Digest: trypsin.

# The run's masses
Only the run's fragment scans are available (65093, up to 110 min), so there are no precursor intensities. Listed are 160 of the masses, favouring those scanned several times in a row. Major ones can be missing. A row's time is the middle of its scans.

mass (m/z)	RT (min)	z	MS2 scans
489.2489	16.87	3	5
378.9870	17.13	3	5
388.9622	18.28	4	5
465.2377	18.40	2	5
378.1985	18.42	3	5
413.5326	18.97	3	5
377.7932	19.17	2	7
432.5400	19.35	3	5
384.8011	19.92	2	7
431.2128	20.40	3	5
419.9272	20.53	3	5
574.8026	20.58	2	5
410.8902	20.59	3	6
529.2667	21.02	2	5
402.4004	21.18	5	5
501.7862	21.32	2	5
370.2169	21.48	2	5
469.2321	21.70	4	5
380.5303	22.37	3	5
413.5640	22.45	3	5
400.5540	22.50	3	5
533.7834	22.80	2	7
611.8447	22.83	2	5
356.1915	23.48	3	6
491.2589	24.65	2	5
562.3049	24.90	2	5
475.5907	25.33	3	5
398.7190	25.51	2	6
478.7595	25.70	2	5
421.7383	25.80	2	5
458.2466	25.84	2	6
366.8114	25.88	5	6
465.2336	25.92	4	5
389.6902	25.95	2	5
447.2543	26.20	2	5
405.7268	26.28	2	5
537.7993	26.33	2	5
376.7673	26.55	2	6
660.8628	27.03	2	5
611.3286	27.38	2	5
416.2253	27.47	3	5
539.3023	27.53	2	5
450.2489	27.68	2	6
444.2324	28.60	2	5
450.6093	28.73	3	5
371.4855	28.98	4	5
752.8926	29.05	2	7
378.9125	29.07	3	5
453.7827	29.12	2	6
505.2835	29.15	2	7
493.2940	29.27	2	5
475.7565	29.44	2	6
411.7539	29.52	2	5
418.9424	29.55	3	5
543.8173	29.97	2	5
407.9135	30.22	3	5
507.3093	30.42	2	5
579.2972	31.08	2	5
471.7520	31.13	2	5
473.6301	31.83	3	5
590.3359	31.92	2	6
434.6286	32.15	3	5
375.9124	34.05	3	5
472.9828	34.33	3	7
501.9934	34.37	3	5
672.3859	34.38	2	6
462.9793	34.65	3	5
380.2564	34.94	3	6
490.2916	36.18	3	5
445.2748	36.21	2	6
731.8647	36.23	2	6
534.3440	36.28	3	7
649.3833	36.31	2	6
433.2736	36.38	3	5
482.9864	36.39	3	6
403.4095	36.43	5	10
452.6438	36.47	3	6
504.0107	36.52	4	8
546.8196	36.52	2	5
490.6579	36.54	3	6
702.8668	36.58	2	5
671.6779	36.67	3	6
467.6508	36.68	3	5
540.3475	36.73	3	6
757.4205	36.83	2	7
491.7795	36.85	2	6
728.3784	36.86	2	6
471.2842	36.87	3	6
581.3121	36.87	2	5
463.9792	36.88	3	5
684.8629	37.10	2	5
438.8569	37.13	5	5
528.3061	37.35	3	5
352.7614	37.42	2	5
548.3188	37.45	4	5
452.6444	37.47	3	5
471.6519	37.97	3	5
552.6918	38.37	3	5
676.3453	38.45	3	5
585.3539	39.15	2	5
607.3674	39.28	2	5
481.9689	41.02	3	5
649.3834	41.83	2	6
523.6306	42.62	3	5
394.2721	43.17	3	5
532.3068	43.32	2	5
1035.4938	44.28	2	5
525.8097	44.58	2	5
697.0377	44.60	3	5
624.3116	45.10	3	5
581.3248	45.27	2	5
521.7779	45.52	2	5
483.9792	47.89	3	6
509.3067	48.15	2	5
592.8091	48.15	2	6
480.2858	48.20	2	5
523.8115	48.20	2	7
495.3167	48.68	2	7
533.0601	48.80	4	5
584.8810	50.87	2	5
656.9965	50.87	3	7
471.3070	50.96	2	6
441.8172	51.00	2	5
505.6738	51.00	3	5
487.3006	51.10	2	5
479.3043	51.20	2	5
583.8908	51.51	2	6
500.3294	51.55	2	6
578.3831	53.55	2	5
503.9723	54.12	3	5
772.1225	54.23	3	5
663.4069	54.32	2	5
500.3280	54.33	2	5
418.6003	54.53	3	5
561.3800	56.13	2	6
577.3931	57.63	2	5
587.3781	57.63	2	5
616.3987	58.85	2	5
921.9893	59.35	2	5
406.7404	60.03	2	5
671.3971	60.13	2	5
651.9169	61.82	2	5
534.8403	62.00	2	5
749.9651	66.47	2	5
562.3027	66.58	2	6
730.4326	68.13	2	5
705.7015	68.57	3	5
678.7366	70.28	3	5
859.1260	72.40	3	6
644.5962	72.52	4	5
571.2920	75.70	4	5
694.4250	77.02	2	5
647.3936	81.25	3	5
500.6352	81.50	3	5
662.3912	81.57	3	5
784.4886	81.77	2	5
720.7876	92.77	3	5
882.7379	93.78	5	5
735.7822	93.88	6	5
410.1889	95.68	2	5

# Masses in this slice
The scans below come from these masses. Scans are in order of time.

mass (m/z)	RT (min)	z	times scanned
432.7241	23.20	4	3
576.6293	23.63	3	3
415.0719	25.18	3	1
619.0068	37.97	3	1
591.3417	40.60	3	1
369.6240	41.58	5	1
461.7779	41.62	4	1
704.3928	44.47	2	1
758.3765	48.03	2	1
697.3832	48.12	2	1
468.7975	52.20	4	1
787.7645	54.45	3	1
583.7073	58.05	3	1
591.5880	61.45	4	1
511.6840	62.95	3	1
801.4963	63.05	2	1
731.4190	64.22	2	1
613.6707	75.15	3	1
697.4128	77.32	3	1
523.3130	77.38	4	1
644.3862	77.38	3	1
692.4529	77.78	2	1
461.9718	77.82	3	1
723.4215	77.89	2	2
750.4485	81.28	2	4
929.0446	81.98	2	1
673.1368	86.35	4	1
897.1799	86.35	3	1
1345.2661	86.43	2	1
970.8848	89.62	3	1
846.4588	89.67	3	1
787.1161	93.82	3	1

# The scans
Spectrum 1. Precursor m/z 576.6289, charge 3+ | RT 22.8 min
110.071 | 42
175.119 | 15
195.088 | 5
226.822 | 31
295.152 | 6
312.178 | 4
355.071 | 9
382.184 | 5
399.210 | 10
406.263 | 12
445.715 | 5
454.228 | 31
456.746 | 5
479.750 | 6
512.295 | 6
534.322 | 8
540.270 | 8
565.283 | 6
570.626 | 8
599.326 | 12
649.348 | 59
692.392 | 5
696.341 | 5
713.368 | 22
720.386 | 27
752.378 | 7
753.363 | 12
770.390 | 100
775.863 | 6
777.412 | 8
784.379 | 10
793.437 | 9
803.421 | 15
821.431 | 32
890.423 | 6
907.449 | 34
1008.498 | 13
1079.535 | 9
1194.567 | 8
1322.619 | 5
Identified fragments: 175.119 is y(1), 312.178 is y(2), 399.210 is y(3), 512.295 is y(4), 599.326 is y(5), 713.368 is y(6), 770.390 is y(7), 907.449 is y(8), 454.228 is y(8)(2+), 1008.498 is y(9), 1079.535 is y(10), 540.270 is y(10)(2+), 1194.567 is y(11), 1322.619 is y(12), 406.263 is b(1), 534.322 is b(2), 649.348 is b(3), 720.386 is b(4), 821.431 is b(5), 479.750 is b(6)(2+), 565.283 is b(8)(2+), 295.152 is y(2)-NH3, 382.184 is y(3)-NH3, 696.341 is y(6)-NH3, 752.378 is y(7)-H2O, 753.363 is y(7)-NH3, 890.423 is y(8)-NH3, 445.715 is y(8)-NH3(2+), 803.421 is b(5)-H2O, 692.392 is a(4), 793.437 is a(5), 570.626 is prec-H2O(3+), 195.088 is int. HG, 110.071 is H immonium
Sequence: (tmtpro)-TQDATHGNSLSHR
Confidence: 99%

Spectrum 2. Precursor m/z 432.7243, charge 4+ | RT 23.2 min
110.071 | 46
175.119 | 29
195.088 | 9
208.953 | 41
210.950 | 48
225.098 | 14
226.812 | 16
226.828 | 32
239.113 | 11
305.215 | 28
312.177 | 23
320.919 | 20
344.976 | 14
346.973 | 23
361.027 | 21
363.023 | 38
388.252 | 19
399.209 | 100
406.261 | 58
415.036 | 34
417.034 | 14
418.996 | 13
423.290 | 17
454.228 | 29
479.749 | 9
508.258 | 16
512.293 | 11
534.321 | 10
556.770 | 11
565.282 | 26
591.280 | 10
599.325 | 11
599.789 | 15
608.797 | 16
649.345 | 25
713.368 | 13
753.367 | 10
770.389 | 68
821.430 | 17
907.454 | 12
Same neutral mass as scan 1, at another charge and at about the same time. Recurring here: scan 1's y(2), y(3), y(4), y(5), y(6), y(7), y(8) and y(8)(2+).
Identified fragments: 175.119 is y(1), 312.177 is y(2), 399.209 is y(3), 512.293 is y(4), 599.325 is y(5), 713.368 is y(6), 770.389 is y(7), 907.454 is y(8), 454.228 is y(8)(2+), 406.261 is b(1), 534.321 is b(2), 649.345 is b(3), 821.430 is b(5), 479.749 is b(6)(2+), 508.258 is b(7)(2+), 565.282 is b(8)(2+), 608.797 is b(9)(2+), 753.367 is y(7)-NH3, 556.770 is b(8)-NH3(2+), 599.789 is b(9)-H2O(2+), 195.088 is int. HG, 225.098 is int. SH, 239.113 is int. TH, 110.071 is H immonium, 305.215 is whole tag
Sequence: (tmtpro)-TQDATHGNSLSHR
Confidence: 99%

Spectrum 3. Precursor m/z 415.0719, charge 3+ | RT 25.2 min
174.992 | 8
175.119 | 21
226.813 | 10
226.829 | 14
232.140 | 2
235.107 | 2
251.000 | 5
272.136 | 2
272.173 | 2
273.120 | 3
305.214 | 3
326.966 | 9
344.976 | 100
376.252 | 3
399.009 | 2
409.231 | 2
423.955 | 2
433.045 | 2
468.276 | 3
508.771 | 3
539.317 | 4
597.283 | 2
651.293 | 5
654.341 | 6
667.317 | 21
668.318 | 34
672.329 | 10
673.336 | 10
Identified fragments: none made
Sequence: no peptide assigned

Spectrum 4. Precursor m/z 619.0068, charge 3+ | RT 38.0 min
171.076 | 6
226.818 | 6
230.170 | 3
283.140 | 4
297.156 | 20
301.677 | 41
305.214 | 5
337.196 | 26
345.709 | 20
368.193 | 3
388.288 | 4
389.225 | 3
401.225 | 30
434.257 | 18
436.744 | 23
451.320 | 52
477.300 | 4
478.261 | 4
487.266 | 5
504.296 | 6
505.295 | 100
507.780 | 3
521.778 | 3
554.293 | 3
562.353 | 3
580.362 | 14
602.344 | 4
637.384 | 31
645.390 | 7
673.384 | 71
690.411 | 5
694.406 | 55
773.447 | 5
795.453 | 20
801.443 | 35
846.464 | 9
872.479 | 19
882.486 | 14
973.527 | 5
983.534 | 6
Identified fragments: 451.320 is y(1), 580.362 is y(2), 637.384 is y(3), 694.406 is y(4), 795.453 is y(5), 882.486 is y(6), 983.534 is y(7), 434.257 is b(1), 505.295 is b(2), 602.344 is b(3), 673.384 is b(4), 801.443 is b(5), 872.479 is b(6), 973.527 is b(7), 562.353 is y(2)-H2O, 389.225 is y(5)-H2O(2+), 477.300 is a(2), 645.390 is a(4), 773.447 is a(5), 297.156 is int. PAQ, 368.193 is int. APAQ, 305.214 is whole tag
Sequence: (tmtpro)-EAPAQATSTGGEK(tmtpro)
Confidence: 99%

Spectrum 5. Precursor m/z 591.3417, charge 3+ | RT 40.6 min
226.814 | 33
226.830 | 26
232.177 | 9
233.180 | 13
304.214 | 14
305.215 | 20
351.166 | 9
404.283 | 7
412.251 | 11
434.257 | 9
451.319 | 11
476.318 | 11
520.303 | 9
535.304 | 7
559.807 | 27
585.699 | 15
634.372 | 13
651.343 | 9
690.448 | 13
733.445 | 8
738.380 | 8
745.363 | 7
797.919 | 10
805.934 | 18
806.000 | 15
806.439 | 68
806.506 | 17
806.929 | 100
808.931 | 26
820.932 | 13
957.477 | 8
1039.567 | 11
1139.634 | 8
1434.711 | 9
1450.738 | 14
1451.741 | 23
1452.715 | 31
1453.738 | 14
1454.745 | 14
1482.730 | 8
Identified fragments: 304.214 is y(2)(2+), 412.251 is y(4)(2+), 1039.567 is y(6), 434.257 is b(1), 535.304 is b(2), 634.372 is b(3), 733.445 is b(4), 305.215 is whole tag
Sequence: (tmtpro)-ETVVSESEK(tmtpro)R
Confidence: 90%

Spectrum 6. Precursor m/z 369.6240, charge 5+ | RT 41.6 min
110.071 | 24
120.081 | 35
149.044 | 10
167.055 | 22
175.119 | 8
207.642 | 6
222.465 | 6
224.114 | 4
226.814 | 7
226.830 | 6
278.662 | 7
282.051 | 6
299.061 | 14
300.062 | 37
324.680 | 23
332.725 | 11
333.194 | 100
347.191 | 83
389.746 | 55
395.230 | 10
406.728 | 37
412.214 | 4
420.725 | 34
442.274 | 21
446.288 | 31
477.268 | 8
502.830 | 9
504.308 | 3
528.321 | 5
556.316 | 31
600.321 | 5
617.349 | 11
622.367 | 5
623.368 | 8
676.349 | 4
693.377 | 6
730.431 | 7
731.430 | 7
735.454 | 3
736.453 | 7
Identified fragments: 175.119 is y(1), 332.725 is y(3)(2+), 389.746 is y(4)(2+), 446.288 is y(5)(2+), 502.830 is y(6)(2+), 442.274 is b(1), 556.316 is b(2), 278.662 is b(2)(2+), 693.377 is b(3), 347.191 is b(3)(2+), 420.725 is b(4)(2+), 477.268 is b(5)(2+), 676.349 is b(3)-NH3, 412.214 is b(4)-NH3(2+), 528.321 is a(2), 110.071 is H immonium, 120.081 is F immonium
Sequence: (tmtpro)-HNHFLLNGK(tmtpro)R
Confidence: 99%

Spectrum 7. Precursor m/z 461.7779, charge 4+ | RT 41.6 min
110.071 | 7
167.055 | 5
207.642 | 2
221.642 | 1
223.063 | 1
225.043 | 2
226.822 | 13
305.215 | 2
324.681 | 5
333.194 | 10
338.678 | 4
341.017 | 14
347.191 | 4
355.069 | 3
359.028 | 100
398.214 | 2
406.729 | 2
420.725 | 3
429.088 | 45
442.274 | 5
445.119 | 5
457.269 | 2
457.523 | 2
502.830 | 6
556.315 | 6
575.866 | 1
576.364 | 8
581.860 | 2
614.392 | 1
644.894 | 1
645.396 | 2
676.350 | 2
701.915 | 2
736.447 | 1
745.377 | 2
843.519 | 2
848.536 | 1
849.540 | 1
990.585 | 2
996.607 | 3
The same neutral mass as scan 6, at another charge and at about the same time. Recurring here: scan 6's b(1), b(2), b(3)(2+), b(4)(2+) and y(6)(2+).
Identified fragments: 502.830 is y(6)(2+), 576.364 is y(7)(2+), 644.894 is y(8)(2+), 701.915 is y(9)(2+), 442.274 is b(1), 221.642 is b(1)(2+), 556.315 is b(2), 347.191 is b(3)(2+), 420.725 is b(4)(2+), 676.350 is b(3)-NH3, 338.678 is b(3)-NH3(2+), 457.523 is prec-NH3(4+), 110.071 is H immonium, 305.215 is whole tag, 645.396 is y(8)(2+) iso1
Sequence: (tmtpro)-HNHFLLNGK(tmtpro)R
Confidence: 90%

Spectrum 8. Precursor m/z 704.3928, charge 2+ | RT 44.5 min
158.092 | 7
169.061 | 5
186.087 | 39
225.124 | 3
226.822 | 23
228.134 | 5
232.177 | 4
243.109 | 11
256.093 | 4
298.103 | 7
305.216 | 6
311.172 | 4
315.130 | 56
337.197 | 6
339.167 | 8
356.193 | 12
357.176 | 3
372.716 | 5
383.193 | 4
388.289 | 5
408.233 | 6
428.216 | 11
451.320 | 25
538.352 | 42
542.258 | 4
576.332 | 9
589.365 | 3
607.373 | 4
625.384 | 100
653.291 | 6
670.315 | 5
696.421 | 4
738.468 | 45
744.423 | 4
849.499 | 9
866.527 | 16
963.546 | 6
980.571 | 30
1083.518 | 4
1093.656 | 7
Identified fragments: 451.320 is y(1), 538.352 is y(2), 625.384 is y(3), 738.468 is y(4), 866.527 is y(5), 980.571 is y(6), 1093.656 is y(7), 186.087 is b(2), 315.130 is b(3), 428.216 is b(4), 542.258 is b(5), 670.315 is b(6), 607.373 is y(3)-H2O, 849.499 is y(5)-NH3, 963.546 is y(6)-NH3, 169.061 is b(2)-NH3, 298.103 is b(3)-NH3, 653.291 is b(6)-NH3, 158.092 is a(2), 228.134 is int. IN, 243.109 is int. NQ, 339.167 is int. EIN-H2O, 356.193 is int. INQ, 357.176 is int. EIN, 305.216 is whole tag
Sequence: NAEINQLSSK(tmtpro)
Confidence: 99%

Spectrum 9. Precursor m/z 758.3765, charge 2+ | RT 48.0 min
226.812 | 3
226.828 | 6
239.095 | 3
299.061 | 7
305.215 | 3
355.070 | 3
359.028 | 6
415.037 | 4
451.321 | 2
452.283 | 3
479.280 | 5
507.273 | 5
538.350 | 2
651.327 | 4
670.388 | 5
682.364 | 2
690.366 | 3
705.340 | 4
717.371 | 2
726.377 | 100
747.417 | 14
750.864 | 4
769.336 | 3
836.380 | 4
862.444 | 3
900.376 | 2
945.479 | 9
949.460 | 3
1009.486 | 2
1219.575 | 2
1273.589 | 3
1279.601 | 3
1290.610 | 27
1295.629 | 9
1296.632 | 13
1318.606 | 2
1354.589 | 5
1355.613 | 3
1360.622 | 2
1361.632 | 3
Identified fragments: 747.417 is y(7), 862.444 is y(8), 1009.486 is y(9), 507.273 is b(2), 769.336 is b(4), 900.376 is b(5), 945.479 is y(9)-CH4SO, 705.340 is b(4)-CH4SO, 836.380 is b(5)-CH4SO, 949.460 is b(6)-CH4SO, 479.280 is a(2), 726.377 is prec-CH4SO(2+), 305.215 is whole tag
Sequence: (tmtpro)-SDM(ox)DMIVAGTR
Confidence: 90%

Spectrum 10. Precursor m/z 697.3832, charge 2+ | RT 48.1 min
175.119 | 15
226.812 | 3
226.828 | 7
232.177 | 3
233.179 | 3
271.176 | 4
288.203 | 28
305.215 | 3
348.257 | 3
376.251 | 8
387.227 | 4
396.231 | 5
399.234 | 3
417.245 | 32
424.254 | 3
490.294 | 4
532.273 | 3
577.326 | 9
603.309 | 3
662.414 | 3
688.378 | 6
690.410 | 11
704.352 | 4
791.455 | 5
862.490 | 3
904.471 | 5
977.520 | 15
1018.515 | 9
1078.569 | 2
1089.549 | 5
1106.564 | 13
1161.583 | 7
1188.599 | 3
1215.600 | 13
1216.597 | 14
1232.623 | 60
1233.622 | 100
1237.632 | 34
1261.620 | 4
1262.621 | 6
Identified fragments: 175.119 is y(1), 288.203 is y(2), 417.245 is y(3), 532.273 is y(4), 603.309 is y(5), 704.352 is y(6), 904.471 is y(8), 1018.515 is y(9), 376.251 is b(1), 490.294 is b(2), 577.326 is b(3), 690.410 is b(4), 791.455 is b(5), 862.490 is b(6), 977.520 is b(7), 1106.564 is b(8), 271.176 is y(2)-NH3, 399.234 is y(3)-H2O, 348.257 is a(1), 662.414 is a(4), 1078.569 is a(8), 688.378 is prec-H2O(2+), 305.215 is whole tag
Sequence: (tmtpro)-ANSITADEIR
Confidence: 99%

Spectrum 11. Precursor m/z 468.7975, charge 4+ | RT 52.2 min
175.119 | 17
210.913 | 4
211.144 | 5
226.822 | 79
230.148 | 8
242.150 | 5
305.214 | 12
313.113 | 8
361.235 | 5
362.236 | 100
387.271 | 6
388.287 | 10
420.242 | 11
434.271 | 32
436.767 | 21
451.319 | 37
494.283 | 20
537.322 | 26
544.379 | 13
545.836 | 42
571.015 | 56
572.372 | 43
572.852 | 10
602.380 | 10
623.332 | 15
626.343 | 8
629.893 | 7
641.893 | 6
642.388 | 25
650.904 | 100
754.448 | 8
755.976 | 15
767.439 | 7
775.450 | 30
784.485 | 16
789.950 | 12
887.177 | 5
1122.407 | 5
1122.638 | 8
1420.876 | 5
Identified fragments: 175.119 is y(1), 545.836 is y(6)(2+), 602.380 is y(7)(2+), 650.904 is y(8)(2+), 434.271 is y(8)(3+), 755.976 is y(10)(2+), 362.236 is b(1), 572.372 is b(3), 537.322 is y(6)-NH3(2+), 641.893 is y(8)-H2O(2+), 642.388 is y(8)-NH3(2+), 544.379 is a(3), 211.144 is int. PI, 305.214 is whole tag
Sequence: (tmtpro)-GPIPLPTRK(tmtpro)ER
Confidence: 99%

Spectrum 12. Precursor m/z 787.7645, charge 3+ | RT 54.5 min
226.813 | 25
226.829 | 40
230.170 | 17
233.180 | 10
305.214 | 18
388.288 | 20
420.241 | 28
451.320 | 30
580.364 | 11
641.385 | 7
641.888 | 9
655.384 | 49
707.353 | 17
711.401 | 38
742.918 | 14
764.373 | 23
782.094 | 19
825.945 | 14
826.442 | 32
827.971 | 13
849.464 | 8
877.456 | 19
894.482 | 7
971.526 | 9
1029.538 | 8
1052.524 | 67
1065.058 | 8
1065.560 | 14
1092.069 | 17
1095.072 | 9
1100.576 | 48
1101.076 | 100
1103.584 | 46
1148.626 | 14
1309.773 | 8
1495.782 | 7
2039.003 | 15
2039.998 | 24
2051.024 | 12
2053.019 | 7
Identified fragments: 451.320 is y(1), 580.364 is y(2), 711.401 is y(3), 1052.524 is y(6), 742.918 is y(7)(2+), 827.971 is y(9)(2+), 971.526 is y(12)(2+), 420.241 is b(1), 707.353 is b(4), 764.373 is b(5), 877.456 is b(6), 655.384 is b(7)(2+), 825.945 is b(10)(2+), 849.464 is a(6), 782.094 is prec-NH3(3+), 305.214 is whole tag
Sequence: (tmtpro)-DTGEGIK(tmtpro)PEDMEK(tmtpro)
Confidence: 99%

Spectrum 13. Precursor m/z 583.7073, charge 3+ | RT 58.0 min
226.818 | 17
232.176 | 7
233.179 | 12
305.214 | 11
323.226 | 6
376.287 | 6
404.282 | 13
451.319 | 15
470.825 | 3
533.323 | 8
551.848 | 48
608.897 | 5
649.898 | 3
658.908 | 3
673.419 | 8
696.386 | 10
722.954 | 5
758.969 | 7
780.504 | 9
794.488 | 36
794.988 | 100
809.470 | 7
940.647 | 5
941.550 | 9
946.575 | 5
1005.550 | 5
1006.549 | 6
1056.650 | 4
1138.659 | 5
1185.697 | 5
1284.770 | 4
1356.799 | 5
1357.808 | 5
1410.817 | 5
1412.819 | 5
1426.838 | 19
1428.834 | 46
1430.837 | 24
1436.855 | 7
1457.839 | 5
Identified fragments: 451.319 is y(1), 940.647 is y(3), 470.825 is y(3)(2+), 608.897 is y(5)(2+), 673.419 is y(6)(2+), 404.282 is b(1), 533.323 is b(2), 696.386 is b(3), 809.470 is b(4), 649.898 is b(6)(2+), 376.287 is a(1), 305.214 is whole tag
Sequence: (tmtpro)-VEYLGK(tmtpro)K(tmtpro)
Confidence: 99%

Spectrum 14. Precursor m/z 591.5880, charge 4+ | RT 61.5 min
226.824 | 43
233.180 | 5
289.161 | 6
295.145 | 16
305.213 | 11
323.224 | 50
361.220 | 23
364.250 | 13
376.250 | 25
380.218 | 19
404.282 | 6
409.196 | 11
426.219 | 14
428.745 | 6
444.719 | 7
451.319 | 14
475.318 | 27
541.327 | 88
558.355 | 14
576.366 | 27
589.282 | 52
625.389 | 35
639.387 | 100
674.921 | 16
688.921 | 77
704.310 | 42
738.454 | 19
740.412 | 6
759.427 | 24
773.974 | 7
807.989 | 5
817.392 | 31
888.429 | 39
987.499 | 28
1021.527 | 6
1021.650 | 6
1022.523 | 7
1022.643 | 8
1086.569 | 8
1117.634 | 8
Identified fragments: none made
Sequence: no reliable match

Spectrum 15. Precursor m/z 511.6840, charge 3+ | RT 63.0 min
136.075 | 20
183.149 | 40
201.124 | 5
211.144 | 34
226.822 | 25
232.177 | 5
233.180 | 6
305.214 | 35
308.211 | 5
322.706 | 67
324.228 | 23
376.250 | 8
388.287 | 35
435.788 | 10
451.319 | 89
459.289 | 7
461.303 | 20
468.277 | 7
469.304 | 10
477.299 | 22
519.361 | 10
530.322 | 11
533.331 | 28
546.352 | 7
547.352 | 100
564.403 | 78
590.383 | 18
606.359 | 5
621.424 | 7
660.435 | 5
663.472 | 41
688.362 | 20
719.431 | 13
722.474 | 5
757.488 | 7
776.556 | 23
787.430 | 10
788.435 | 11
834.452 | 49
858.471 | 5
Identified fragments: 451.319 is y(1), 564.403 is y(2), 663.472 is y(3), 776.556 is y(4), 547.352 is b(2), 322.706 is b(3)(2+), 757.488 is b(4), 435.788 is b(5)(2+), 530.322 is b(2)-NH3, 519.361 is a(2), 183.149 is int. PI-CO, 211.144 is int. PI, 324.228 is int. PIL, 305.214 is whole tag
Sequence: NK(tmtpro)PILVIK(tmtpro)
Confidence: 99%

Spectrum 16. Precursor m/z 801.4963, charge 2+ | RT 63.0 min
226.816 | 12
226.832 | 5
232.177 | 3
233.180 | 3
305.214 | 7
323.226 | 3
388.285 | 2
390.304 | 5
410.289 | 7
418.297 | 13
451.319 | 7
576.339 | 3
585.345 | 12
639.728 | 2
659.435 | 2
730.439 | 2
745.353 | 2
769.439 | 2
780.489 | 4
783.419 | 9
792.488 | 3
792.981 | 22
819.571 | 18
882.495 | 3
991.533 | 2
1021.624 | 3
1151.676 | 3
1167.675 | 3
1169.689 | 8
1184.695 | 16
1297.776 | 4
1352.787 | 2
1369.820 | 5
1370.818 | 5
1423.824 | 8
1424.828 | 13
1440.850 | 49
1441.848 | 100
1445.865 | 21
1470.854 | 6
Identified fragments: 451.319 is y(1), 819.571 is y(4), 410.289 is y(4)(2+), 1021.624 is y(6), 1184.695 is y(7), 418.297 is b(1), 783.419 is b(4), 882.495 is b(5), 1151.676 is b(7), 576.339 is b(7)(2+), 1167.675 is y(7)-NH3, 390.304 is a(1), 792.488 is prec-H2O(2+), 792.981 is prec-NH3(2+), 305.214 is whole tag
Sequence: (tmtpro)-IYSDVLRK(tmtpro)
Confidence: 95%

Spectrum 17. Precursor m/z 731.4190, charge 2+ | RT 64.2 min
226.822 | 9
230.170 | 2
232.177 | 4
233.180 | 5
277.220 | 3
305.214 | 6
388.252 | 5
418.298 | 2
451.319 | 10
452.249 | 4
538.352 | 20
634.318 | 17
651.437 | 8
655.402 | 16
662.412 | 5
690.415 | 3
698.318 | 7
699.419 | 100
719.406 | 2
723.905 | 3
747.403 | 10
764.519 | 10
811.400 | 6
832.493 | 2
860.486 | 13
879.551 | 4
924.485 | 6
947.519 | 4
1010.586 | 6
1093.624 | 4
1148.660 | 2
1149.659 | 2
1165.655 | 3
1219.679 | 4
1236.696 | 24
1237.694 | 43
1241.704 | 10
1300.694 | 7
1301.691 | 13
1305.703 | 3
Identified fragments: 451.319 is y(1), 538.352 is y(2), 651.437 is y(3), 764.519 is y(4), 879.551 is y(5), 1010.586 is y(6), 452.249 is b(1), 698.318 is b(3), 811.400 is b(4), 924.485 is b(5), 634.318 is b(3)-CH4SO, 747.403 is b(4)-CH4SO, 860.486 is b(5)-CH4SO, 947.519 is b(6)-CH4SO, 699.419 is prec-CH4SO(2+), 305.214 is whole tag
Sequence: (tmtpro)-M(ox)MDLISK(tmtpro)
Confidence: 99%

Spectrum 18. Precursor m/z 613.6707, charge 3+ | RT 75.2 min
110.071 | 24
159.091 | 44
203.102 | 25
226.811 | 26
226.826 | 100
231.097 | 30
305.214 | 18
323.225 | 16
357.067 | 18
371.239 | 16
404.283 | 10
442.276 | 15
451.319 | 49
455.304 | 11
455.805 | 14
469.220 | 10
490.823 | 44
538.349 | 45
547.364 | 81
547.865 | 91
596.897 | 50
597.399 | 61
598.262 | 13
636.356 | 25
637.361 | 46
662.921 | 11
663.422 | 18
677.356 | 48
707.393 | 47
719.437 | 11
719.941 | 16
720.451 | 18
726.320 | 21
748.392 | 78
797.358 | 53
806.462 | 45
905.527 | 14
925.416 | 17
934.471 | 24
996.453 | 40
Identified fragments: 371.239 is y(3), 442.276 is y(4), 636.356 is y(6), 707.393 is y(7), 806.462 is y(8), 905.527 is y(9), 677.356 is b(3), 748.392 is b(4), 934.471 is b(5), 110.071 is H immonium, 159.091 is W immonium, 305.214 is whole tag
Sequence: (tmtpro)-AWDAWVVAGHAPVR
Confidence: 99%

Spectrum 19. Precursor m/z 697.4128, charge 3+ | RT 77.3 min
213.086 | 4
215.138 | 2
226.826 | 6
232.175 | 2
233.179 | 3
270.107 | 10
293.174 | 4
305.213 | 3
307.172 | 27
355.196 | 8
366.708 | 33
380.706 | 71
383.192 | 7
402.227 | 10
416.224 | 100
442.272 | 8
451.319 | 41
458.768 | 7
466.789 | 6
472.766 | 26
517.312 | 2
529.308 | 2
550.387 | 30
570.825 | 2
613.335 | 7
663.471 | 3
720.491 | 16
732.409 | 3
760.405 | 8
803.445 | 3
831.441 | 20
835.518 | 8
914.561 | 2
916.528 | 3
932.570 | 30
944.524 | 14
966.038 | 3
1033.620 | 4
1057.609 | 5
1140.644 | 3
Identified fragments: 451.319 is y(1), 550.387 is y(2), 663.471 is y(3), 720.491 is y(4), 835.518 is y(5), 932.570 is y(6), 466.789 is y(6)(2+), 1033.620 is y(7), 517.312 is y(7)(2+), 442.272 is b(1), 613.335 is b(3), 307.172 is b(3)(2+), 760.405 is b(4), 380.706 is b(4)(2+), 831.441 is b(5), 416.224 is b(5)(2+), 944.524 is b(6), 472.766 is b(6)(2+), 1057.609 is b(7), 529.308 is b(7)(2+), 914.561 is y(6)-H2O, 1140.644 is b(8)-H2O, 570.825 is b(8)-H2O(2+), 732.409 is a(4), 803.445 is a(5), 916.528 is a(6), 213.086 is int. PD, 215.138 is int. LT, 270.107 is int. PDG, 383.192 is int. PDGL, 305.213 is whole tag
Sequence: (tmtpro)-HGNFALLTPDGLVK(tmtpro)
Confidence: 99%

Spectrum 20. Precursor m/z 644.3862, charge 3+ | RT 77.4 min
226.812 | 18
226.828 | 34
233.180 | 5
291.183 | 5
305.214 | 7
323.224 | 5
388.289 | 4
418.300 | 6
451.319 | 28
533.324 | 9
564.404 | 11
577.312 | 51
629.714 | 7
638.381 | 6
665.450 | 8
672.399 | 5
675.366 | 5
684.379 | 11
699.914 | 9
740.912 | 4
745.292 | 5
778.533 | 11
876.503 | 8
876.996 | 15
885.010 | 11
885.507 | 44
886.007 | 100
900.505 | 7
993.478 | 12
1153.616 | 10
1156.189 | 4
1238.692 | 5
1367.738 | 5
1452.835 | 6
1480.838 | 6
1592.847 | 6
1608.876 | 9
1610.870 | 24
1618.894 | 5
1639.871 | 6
Identified fragments: 451.319 is y(1), 564.404 is y(2), 665.450 is y(3), 778.533 is y(4), 699.914 is y(9)(2+), 418.300 is b(1), 533.324 is b(2), 1153.616 is b(7), 577.312 is b(7)(2+), 1367.738 is b(9), 684.379 is b(9)(2+), 1480.838 is b(10), 740.912 is b(10)(2+), 672.399 is b(3)-NH3, 675.366 is b(9)-H2O(2+), 1452.835 is a(10), 638.381 is prec-H2O(3+), 305.214 is whole tag
Sequence: (tmtpro)-LDRFTTDLTLK(tmtpro)
Confidence: 99%

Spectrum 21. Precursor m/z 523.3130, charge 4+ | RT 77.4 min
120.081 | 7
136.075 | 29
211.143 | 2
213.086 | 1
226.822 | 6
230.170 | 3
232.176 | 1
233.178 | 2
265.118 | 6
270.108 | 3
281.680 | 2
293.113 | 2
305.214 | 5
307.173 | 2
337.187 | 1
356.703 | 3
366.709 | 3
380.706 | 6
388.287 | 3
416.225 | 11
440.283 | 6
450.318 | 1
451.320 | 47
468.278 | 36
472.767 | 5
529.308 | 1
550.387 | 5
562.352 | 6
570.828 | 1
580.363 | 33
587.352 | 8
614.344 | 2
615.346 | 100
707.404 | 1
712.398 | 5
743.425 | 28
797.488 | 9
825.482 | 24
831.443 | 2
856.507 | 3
Same neutral mass as scan 19, at another charge and at about the same time. Shared peaks include scan 19's b(3)(2+), b(4)(2+), b(5), b(5)(2+), b(6)(2+), b(7)(2+), y(1) and y(2).
Identified fragments: 451.320 is y(1), 550.387 is y(2), 307.173 is b(3)(2+), 380.706 is b(4)(2+), 831.443 is b(5), 416.225 is b(5)(2+), 472.767 is b(6)(2+), 529.308 is b(7)(2+), 570.828 is b(8)-H2O(2+), 270.108 is int. PDG, 120.081 is F immonium, 305.214 is whole tag
Sequence: (tmtpro)-HGNFALLTPDGLVK(tmtpro)
Confidence: 99%

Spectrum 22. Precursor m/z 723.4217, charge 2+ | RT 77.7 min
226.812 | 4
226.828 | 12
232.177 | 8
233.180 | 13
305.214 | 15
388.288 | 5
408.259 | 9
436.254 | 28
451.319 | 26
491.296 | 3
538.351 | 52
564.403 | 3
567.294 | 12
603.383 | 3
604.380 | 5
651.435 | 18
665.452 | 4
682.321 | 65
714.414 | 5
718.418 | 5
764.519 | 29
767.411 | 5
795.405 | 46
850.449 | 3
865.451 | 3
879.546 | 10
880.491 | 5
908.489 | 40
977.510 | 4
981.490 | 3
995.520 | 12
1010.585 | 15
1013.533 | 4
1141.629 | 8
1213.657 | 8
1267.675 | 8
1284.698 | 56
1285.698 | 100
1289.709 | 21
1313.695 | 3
Relative to scan 17, the neutral mass is about 15.99 Da lighter. Shared peaks include scan 17's y(1), y(2), y(3), y(4), y(5) and y(6). Shifted by that mass: scan 17's b(1) to 436.254, b(3) to 682.321, b(4) to 795.405, b(5) to 908.489.
Identified fragments: 451.319 is y(1), 538.351 is y(2), 651.435 is y(3), 764.519 is y(4), 879.546 is y(5), 1010.585 is y(6), 436.254 is b(1), 567.294 is b(2), 682.321 is b(3), 795.405 is b(4), 908.489 is b(5), 995.520 is b(6), 977.510 is b(6)-H2O, 408.259 is a(1), 767.411 is a(4), 880.491 is a(5), 714.414 is prec-H2O(2+), 305.214 is whole tag
Sequence: (tmtpro)-MMDLISK(tmtpro)
Confidence: 99%

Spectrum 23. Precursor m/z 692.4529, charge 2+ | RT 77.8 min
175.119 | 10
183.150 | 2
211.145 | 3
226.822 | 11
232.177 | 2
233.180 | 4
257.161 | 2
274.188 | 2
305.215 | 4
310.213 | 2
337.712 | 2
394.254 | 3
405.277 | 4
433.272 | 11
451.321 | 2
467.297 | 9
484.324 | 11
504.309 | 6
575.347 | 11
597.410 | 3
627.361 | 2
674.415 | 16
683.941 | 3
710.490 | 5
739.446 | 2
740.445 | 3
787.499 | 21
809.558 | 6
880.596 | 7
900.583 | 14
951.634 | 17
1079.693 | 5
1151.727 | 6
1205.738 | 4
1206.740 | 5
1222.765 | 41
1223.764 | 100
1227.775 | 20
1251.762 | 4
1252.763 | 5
Identified fragments: 175.119 is y(1), 274.188 is y(2), 484.324 is y(4), 597.410 is y(5), 710.490 is y(6), 809.558 is y(7), 880.596 is y(8), 951.634 is y(9), 433.272 is b(1), 504.309 is b(2), 575.347 is b(3), 674.415 is b(4), 787.499 is b(5), 900.583 is b(6), 257.161 is y(2)-NH3, 467.297 is y(4)-NH3, 683.941 is prec-NH3(2+), 183.150 is int. IP-CO, 211.145 is int. IP, 310.213 is int. PIV, 305.215 is whole tag
Sequence: (tmtpro)-QAAVLIPIVR
Confidence: 99%

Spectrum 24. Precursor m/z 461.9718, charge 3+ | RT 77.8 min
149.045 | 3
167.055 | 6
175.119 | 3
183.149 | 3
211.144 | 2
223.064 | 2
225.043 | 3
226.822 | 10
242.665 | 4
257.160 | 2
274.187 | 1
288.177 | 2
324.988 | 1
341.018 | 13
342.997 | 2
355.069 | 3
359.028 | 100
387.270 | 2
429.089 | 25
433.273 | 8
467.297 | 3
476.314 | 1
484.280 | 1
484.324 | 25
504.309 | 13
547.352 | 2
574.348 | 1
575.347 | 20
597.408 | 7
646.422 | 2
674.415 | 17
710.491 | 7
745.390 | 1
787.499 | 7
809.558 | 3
Same neutral mass as scan 23, at another charge and at about the same time. Shared peaks include that scan's b(4), b(5), y(1), y(2), y(4), y(5), y(6) and y(7).
Identified fragments: 175.119 is y(1), 274.187 is y(2), 387.270 is y(3), 484.324 is y(4), 242.665 is y(4)(2+), 597.408 is y(5), 710.491 is y(6), 809.558 is y(7), 433.273 is b(1), 504.309 is b(2), 575.347 is b(3), 674.415 is b(4), 787.499 is b(5), 257.160 is y(2)-NH3, 467.297 is y(4)-NH3, 547.352 is a(3), 646.422 is a(4), 183.149 is int. IP-CO, 211.144 is int. IP
Sequence: (tmtpro)-QAAVLIPIVR
Confidence: 99%

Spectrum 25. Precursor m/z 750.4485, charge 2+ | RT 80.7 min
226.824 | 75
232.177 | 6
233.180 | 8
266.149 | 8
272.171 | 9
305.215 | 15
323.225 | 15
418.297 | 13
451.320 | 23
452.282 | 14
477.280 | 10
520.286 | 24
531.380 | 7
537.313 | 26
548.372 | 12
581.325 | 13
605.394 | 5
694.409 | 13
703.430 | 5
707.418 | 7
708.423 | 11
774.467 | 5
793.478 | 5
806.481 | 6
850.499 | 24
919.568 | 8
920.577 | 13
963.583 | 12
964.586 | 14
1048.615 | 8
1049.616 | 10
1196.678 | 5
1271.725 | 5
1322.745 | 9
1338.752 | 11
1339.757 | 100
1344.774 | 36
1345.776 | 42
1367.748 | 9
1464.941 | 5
Identified fragments: 272.171 is y(2), 537.313 is y(5), 707.418 is y(7), 806.481 is y(8), 919.568 is y(9), 1048.615 is y(10), 452.282 is b(1), 581.325 is b(2), 694.409 is b(3), 793.478 is b(4), 850.499 is b(5), 963.583 is b(6), 520.286 is y(5)-NH3, 266.149 is int. PPA, 305.215 is whole tag, 964.586 is b(6) iso1
Sequence: (tmtpro)-FELVGIPPAPR
Confidence: 99%

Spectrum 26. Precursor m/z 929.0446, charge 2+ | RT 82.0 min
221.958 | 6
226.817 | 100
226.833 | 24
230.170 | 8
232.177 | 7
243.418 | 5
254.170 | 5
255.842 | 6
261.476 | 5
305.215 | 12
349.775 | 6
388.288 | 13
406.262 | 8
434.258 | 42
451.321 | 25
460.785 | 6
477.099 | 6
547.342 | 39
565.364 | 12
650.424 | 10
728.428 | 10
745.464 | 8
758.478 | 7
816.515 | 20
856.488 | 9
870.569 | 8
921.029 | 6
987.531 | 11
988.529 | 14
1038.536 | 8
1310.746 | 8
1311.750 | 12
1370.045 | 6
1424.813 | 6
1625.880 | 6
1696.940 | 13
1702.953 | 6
Identified fragments: 451.321 is y(1), 565.364 is y(2), 728.428 is y(3), 856.488 is y(4), 987.531 is y(5), 1310.746 is y(8), 434.258 is b(1), 547.342 is b(2), 870.569 is b(5), 406.262 is a(1), 305.215 is whole tag, 988.529 is y(5) iso1
Sequence: (tmtpro)-EIPLIMQYNK(tmtpro)
Confidence: 99%

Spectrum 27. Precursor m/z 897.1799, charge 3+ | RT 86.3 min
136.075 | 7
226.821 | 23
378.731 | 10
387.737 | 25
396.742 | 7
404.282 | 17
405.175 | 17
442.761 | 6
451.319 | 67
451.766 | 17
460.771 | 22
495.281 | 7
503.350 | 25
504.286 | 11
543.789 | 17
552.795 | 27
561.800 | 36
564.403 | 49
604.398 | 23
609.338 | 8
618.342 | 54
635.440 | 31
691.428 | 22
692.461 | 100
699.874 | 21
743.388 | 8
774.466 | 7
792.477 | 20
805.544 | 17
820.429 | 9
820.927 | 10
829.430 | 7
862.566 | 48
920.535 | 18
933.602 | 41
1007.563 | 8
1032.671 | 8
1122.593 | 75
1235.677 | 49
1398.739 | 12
Identified fragments: 451.319 is y(1), 564.403 is y(2), 635.440 is y(3), 692.461 is y(4), 805.544 is y(5), 862.566 is y(6), 933.602 is y(7), 1032.671 is y(8), 404.282 is b(1), 503.350 is b(2), 604.398 is b(3), 691.428 is b(4), 792.477 is b(5), 920.535 is b(6), 1007.563 is b(7), 1122.593 is b(8), 1235.677 is b(9), 1398.739 is b(10), 774.466 is b(5)-H2O, 136.075 is Y immonium
Sequence: (tmtpro)-VVTSTQSDIYSATVAGIGALK(tmtpro)
Confidence: 50%
Alternative assignments: (tmtpro)-VVTSTQSDLYSATVAGIGALK(tmtpro) [50%]
These differ only by I and L, which have the same mass.

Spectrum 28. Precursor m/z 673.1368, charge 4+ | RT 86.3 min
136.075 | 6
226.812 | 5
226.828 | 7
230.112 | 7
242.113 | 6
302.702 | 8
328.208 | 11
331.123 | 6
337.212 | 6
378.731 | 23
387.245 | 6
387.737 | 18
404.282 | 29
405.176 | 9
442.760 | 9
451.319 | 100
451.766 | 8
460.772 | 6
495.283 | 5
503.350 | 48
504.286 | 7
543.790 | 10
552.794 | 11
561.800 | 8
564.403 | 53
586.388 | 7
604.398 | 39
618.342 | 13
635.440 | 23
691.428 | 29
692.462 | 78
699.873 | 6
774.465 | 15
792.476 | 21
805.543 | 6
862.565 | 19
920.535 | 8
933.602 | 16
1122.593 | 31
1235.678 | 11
Identified fragments: 451.319 is y(1), 564.403 is y(2), 635.440 is y(3), 692.462 is y(4), 805.543 is y(5), 862.565 is y(6), 933.602 is y(7), 404.282 is b(1), 503.350 is b(2), 604.398 is b(3), 691.428 is b(4), 792.476 is b(5), 920.535 is b(6), 1122.593 is b(8), 1235.678 is b(9), 586.388 is b(3)-H2O, 774.465 is b(5)-H2O, 230.112 is int. TQ, 331.123 is int. QSD, 136.075 is Y immonium
Sequence: (tmtpro)-VVTSTQSDIYSATVAGIGALK(tmtpro)
Confidence: 50%
Alternative assignments: (tmtpro)-VVTSTQSDLYSATVAGIGALK(tmtpro) [50%]
These differ only by I and L, which have the same mass.

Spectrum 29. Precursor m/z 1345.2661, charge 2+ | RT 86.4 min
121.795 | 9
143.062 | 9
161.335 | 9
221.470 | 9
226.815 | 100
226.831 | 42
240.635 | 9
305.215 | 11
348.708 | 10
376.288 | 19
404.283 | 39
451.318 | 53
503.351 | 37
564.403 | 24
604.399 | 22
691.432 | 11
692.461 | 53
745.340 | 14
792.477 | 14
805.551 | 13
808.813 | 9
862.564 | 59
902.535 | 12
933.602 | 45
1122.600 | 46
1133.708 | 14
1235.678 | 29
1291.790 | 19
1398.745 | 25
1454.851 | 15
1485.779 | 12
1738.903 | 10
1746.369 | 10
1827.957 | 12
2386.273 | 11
Identified fragments: 451.318 is y(1), 564.403 is y(2), 692.461 is y(4), 805.551 is y(5), 862.564 is y(6), 933.602 is y(7), 1133.708 is y(9), 1291.790 is y(11), 1454.851 is y(12), 404.283 is b(1), 503.351 is b(2), 604.399 is b(3), 691.432 is b(4), 792.477 is b(5), 1122.600 is b(8), 1235.678 is b(9), 1398.745 is b(10), 1485.779 is b(11), 1827.957 is b(15), 902.535 is b(6)-H2O, 1738.903 is b(14)-H2O, 376.288 is a(1), 305.215 is whole tag
Sequence: (tmtpro)-VVTSTQSDIYSATVAGIGALK(tmtpro)
Confidence: 50%
Alternative assignments: (tmtpro)-VVTSTQSDLYSATVAGIGALK(tmtpro) [50%]
These differ only by I and L, which have the same mass.

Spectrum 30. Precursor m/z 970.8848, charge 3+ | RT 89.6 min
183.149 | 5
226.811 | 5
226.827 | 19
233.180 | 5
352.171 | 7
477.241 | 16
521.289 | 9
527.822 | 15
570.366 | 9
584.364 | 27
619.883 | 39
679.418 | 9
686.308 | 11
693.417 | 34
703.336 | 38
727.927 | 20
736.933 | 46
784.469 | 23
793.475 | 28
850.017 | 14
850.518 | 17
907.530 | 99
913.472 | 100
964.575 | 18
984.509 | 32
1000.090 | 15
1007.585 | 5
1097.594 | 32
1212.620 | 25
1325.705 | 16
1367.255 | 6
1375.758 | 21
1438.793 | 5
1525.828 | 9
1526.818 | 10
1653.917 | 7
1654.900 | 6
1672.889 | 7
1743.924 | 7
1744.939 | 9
Identified fragments: 477.241 is y(5), 703.336 is y(7), 352.171 is y(7)(2+), 913.472 is y(9), 984.509 is y(10), 1097.594 is y(11), 1212.620 is y(12), 1325.705 is y(13), 1438.793 is y(14), 1525.828 is y(15), 1672.889 is y(16), 1743.924 is y(17), 521.289 is b(2), 527.822 is b(4)(2+), 584.364 is b(5)(2+), 619.883 is b(6)(2+), 693.417 is b(7)(2+), 736.933 is b(8)(2+), 793.475 is b(9)(2+), 850.017 is b(10)(2+), 907.530 is b(11)(2+), 686.308 is y(7)-NH3, 727.927 is b(8)-H2O(2+), 784.469 is b(9)-H2O(2+), 850.518 is b(10)(2+) iso1, 1744.939 is y(17) iso1
Sequence: (tmtpro)-TDK(tmtpro)TIAFSLLDLAPIPEGSSAR
Confidence: 99%

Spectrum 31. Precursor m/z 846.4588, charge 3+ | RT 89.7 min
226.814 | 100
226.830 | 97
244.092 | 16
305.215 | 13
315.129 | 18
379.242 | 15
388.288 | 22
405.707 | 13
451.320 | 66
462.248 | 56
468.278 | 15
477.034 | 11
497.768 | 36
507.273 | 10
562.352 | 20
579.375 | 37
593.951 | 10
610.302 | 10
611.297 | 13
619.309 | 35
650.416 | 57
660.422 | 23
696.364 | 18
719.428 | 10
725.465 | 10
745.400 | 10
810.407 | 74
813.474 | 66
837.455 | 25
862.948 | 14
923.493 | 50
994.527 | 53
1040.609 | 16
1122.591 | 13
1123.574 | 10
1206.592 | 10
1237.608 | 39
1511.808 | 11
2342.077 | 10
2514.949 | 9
Identified fragments: 451.320 is y(1), 579.375 is y(2), 650.416 is y(3), 813.474 is y(4), 1040.609 is y(6), 468.278 is b(1), 696.364 is b(4), 810.407 is b(5), 923.493 is b(6), 994.527 is b(7), 1122.591 is b(8), 1237.608 is b(9), 562.352 is y(2)-NH3, 244.092 is int. QD, 315.129 is int. AQD, 305.215 is whole tag
Sequence: (tmtpro)-YNGGNLAQDLFNIYAQK(tmtpro)
Confidence: 99%

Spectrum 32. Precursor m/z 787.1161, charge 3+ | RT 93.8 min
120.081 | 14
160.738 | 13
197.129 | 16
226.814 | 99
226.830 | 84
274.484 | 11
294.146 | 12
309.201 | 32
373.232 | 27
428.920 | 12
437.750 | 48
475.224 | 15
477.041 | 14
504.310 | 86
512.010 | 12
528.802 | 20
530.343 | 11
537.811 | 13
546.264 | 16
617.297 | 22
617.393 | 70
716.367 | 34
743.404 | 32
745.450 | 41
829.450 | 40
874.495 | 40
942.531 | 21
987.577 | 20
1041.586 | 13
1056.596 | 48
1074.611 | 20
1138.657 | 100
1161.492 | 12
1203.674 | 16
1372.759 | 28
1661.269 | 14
Identified fragments: 475.224 is y(4), 546.264 is y(5), 617.297 is y(6), 716.367 is y(7), 829.450 is y(8), 942.531 is y(9), 1138.657 is y(11), 1372.759 is y(13), 504.310 is b(3), 617.393 is b(4), 745.450 is b(5), 874.495 is b(6), 987.577 is b(7), 1074.611 is b(8), 1056.596 is b(8)-H2O, 1203.674 is b(9)-H2O, 197.129 is int. PV, 120.081 is F immonium
Sequence: (tmtpro)-GAALQELSFPVLIVAAANDR
Confidence: 99%

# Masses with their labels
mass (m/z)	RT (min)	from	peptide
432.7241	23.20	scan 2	(tmtpro)-TQDATHGNSLSHR
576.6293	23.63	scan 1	(tmtpro)-TQDATHGNSLSHR
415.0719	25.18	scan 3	unlabelled
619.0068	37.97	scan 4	(tmtpro)-EAPAQATSTGGEK(tmtpro)
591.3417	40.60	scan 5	(tmtpro)-ETVVSESEK(tmtpro)R
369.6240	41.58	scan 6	(tmtpro)-HNHFLLNGK(tmtpro)R
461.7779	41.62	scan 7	(tmtpro)-HNHFLLNGK(tmtpro)R
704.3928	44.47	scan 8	NAEINQLSSK(tmtpro)
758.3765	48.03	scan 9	(tmtpro)-SDM(ox)DMIVAGTR
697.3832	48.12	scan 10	(tmtpro)-ANSITADEIR
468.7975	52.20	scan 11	(tmtpro)-GPIPLPTRK(tmtpro)ER
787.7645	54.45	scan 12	(tmtpro)-DTGEGIK(tmtpro)PEDMEK(tmtpro)
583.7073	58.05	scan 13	(tmtpro)-VEYLGK(tmtpro)K(tmtpro)
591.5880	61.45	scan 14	unlabelled
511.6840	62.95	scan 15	NK(tmtpro)PILVIK(tmtpro)
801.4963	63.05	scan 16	(tmtpro)-IYSDVLRK(tmtpro)
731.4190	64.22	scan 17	(tmtpro)-M(ox)MDLISK(tmtpro)
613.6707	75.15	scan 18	(tmtpro)-AWDAWVVAGHAPVR
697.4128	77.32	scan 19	(tmtpro)-HGNFALLTPDGLVK(tmtpro)
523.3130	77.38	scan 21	(tmtpro)-HGNFALLTPDGLVK(tmtpro)
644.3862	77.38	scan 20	(tmtpro)-LDRFTTDLTLK(tmtpro)
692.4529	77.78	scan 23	(tmtpro)-QAAVLIPIVR
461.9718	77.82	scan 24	(tmtpro)-QAAVLIPIVR
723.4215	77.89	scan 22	(tmtpro)-MMDLISK(tmtpro)
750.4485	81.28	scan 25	(tmtpro)-FELVGIPPAPR
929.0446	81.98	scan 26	(tmtpro)-EIPLIMQYNK(tmtpro)
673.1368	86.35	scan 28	(tmtpro)-VVTSTQSDIYSATVAGIGALK(tmtpro) (I or L uncertain)
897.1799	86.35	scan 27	(tmtpro)-VVTSTQSDIYSATVAGIGALK(tmtpro) (I or L uncertain)
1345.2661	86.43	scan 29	(tmtpro)-VVTSTQSDIYSATVAGIGALK(tmtpro) (I or L uncertain)
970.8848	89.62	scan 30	(tmtpro)-TDK(tmtpro)TIAFSLLDLAPIPEGSSAR
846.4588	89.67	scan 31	(tmtpro)-YNGGNLAQDLFNIYAQK(tmtpro)
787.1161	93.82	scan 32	(tmtpro)-GAALQELSFPVLIVAAANDR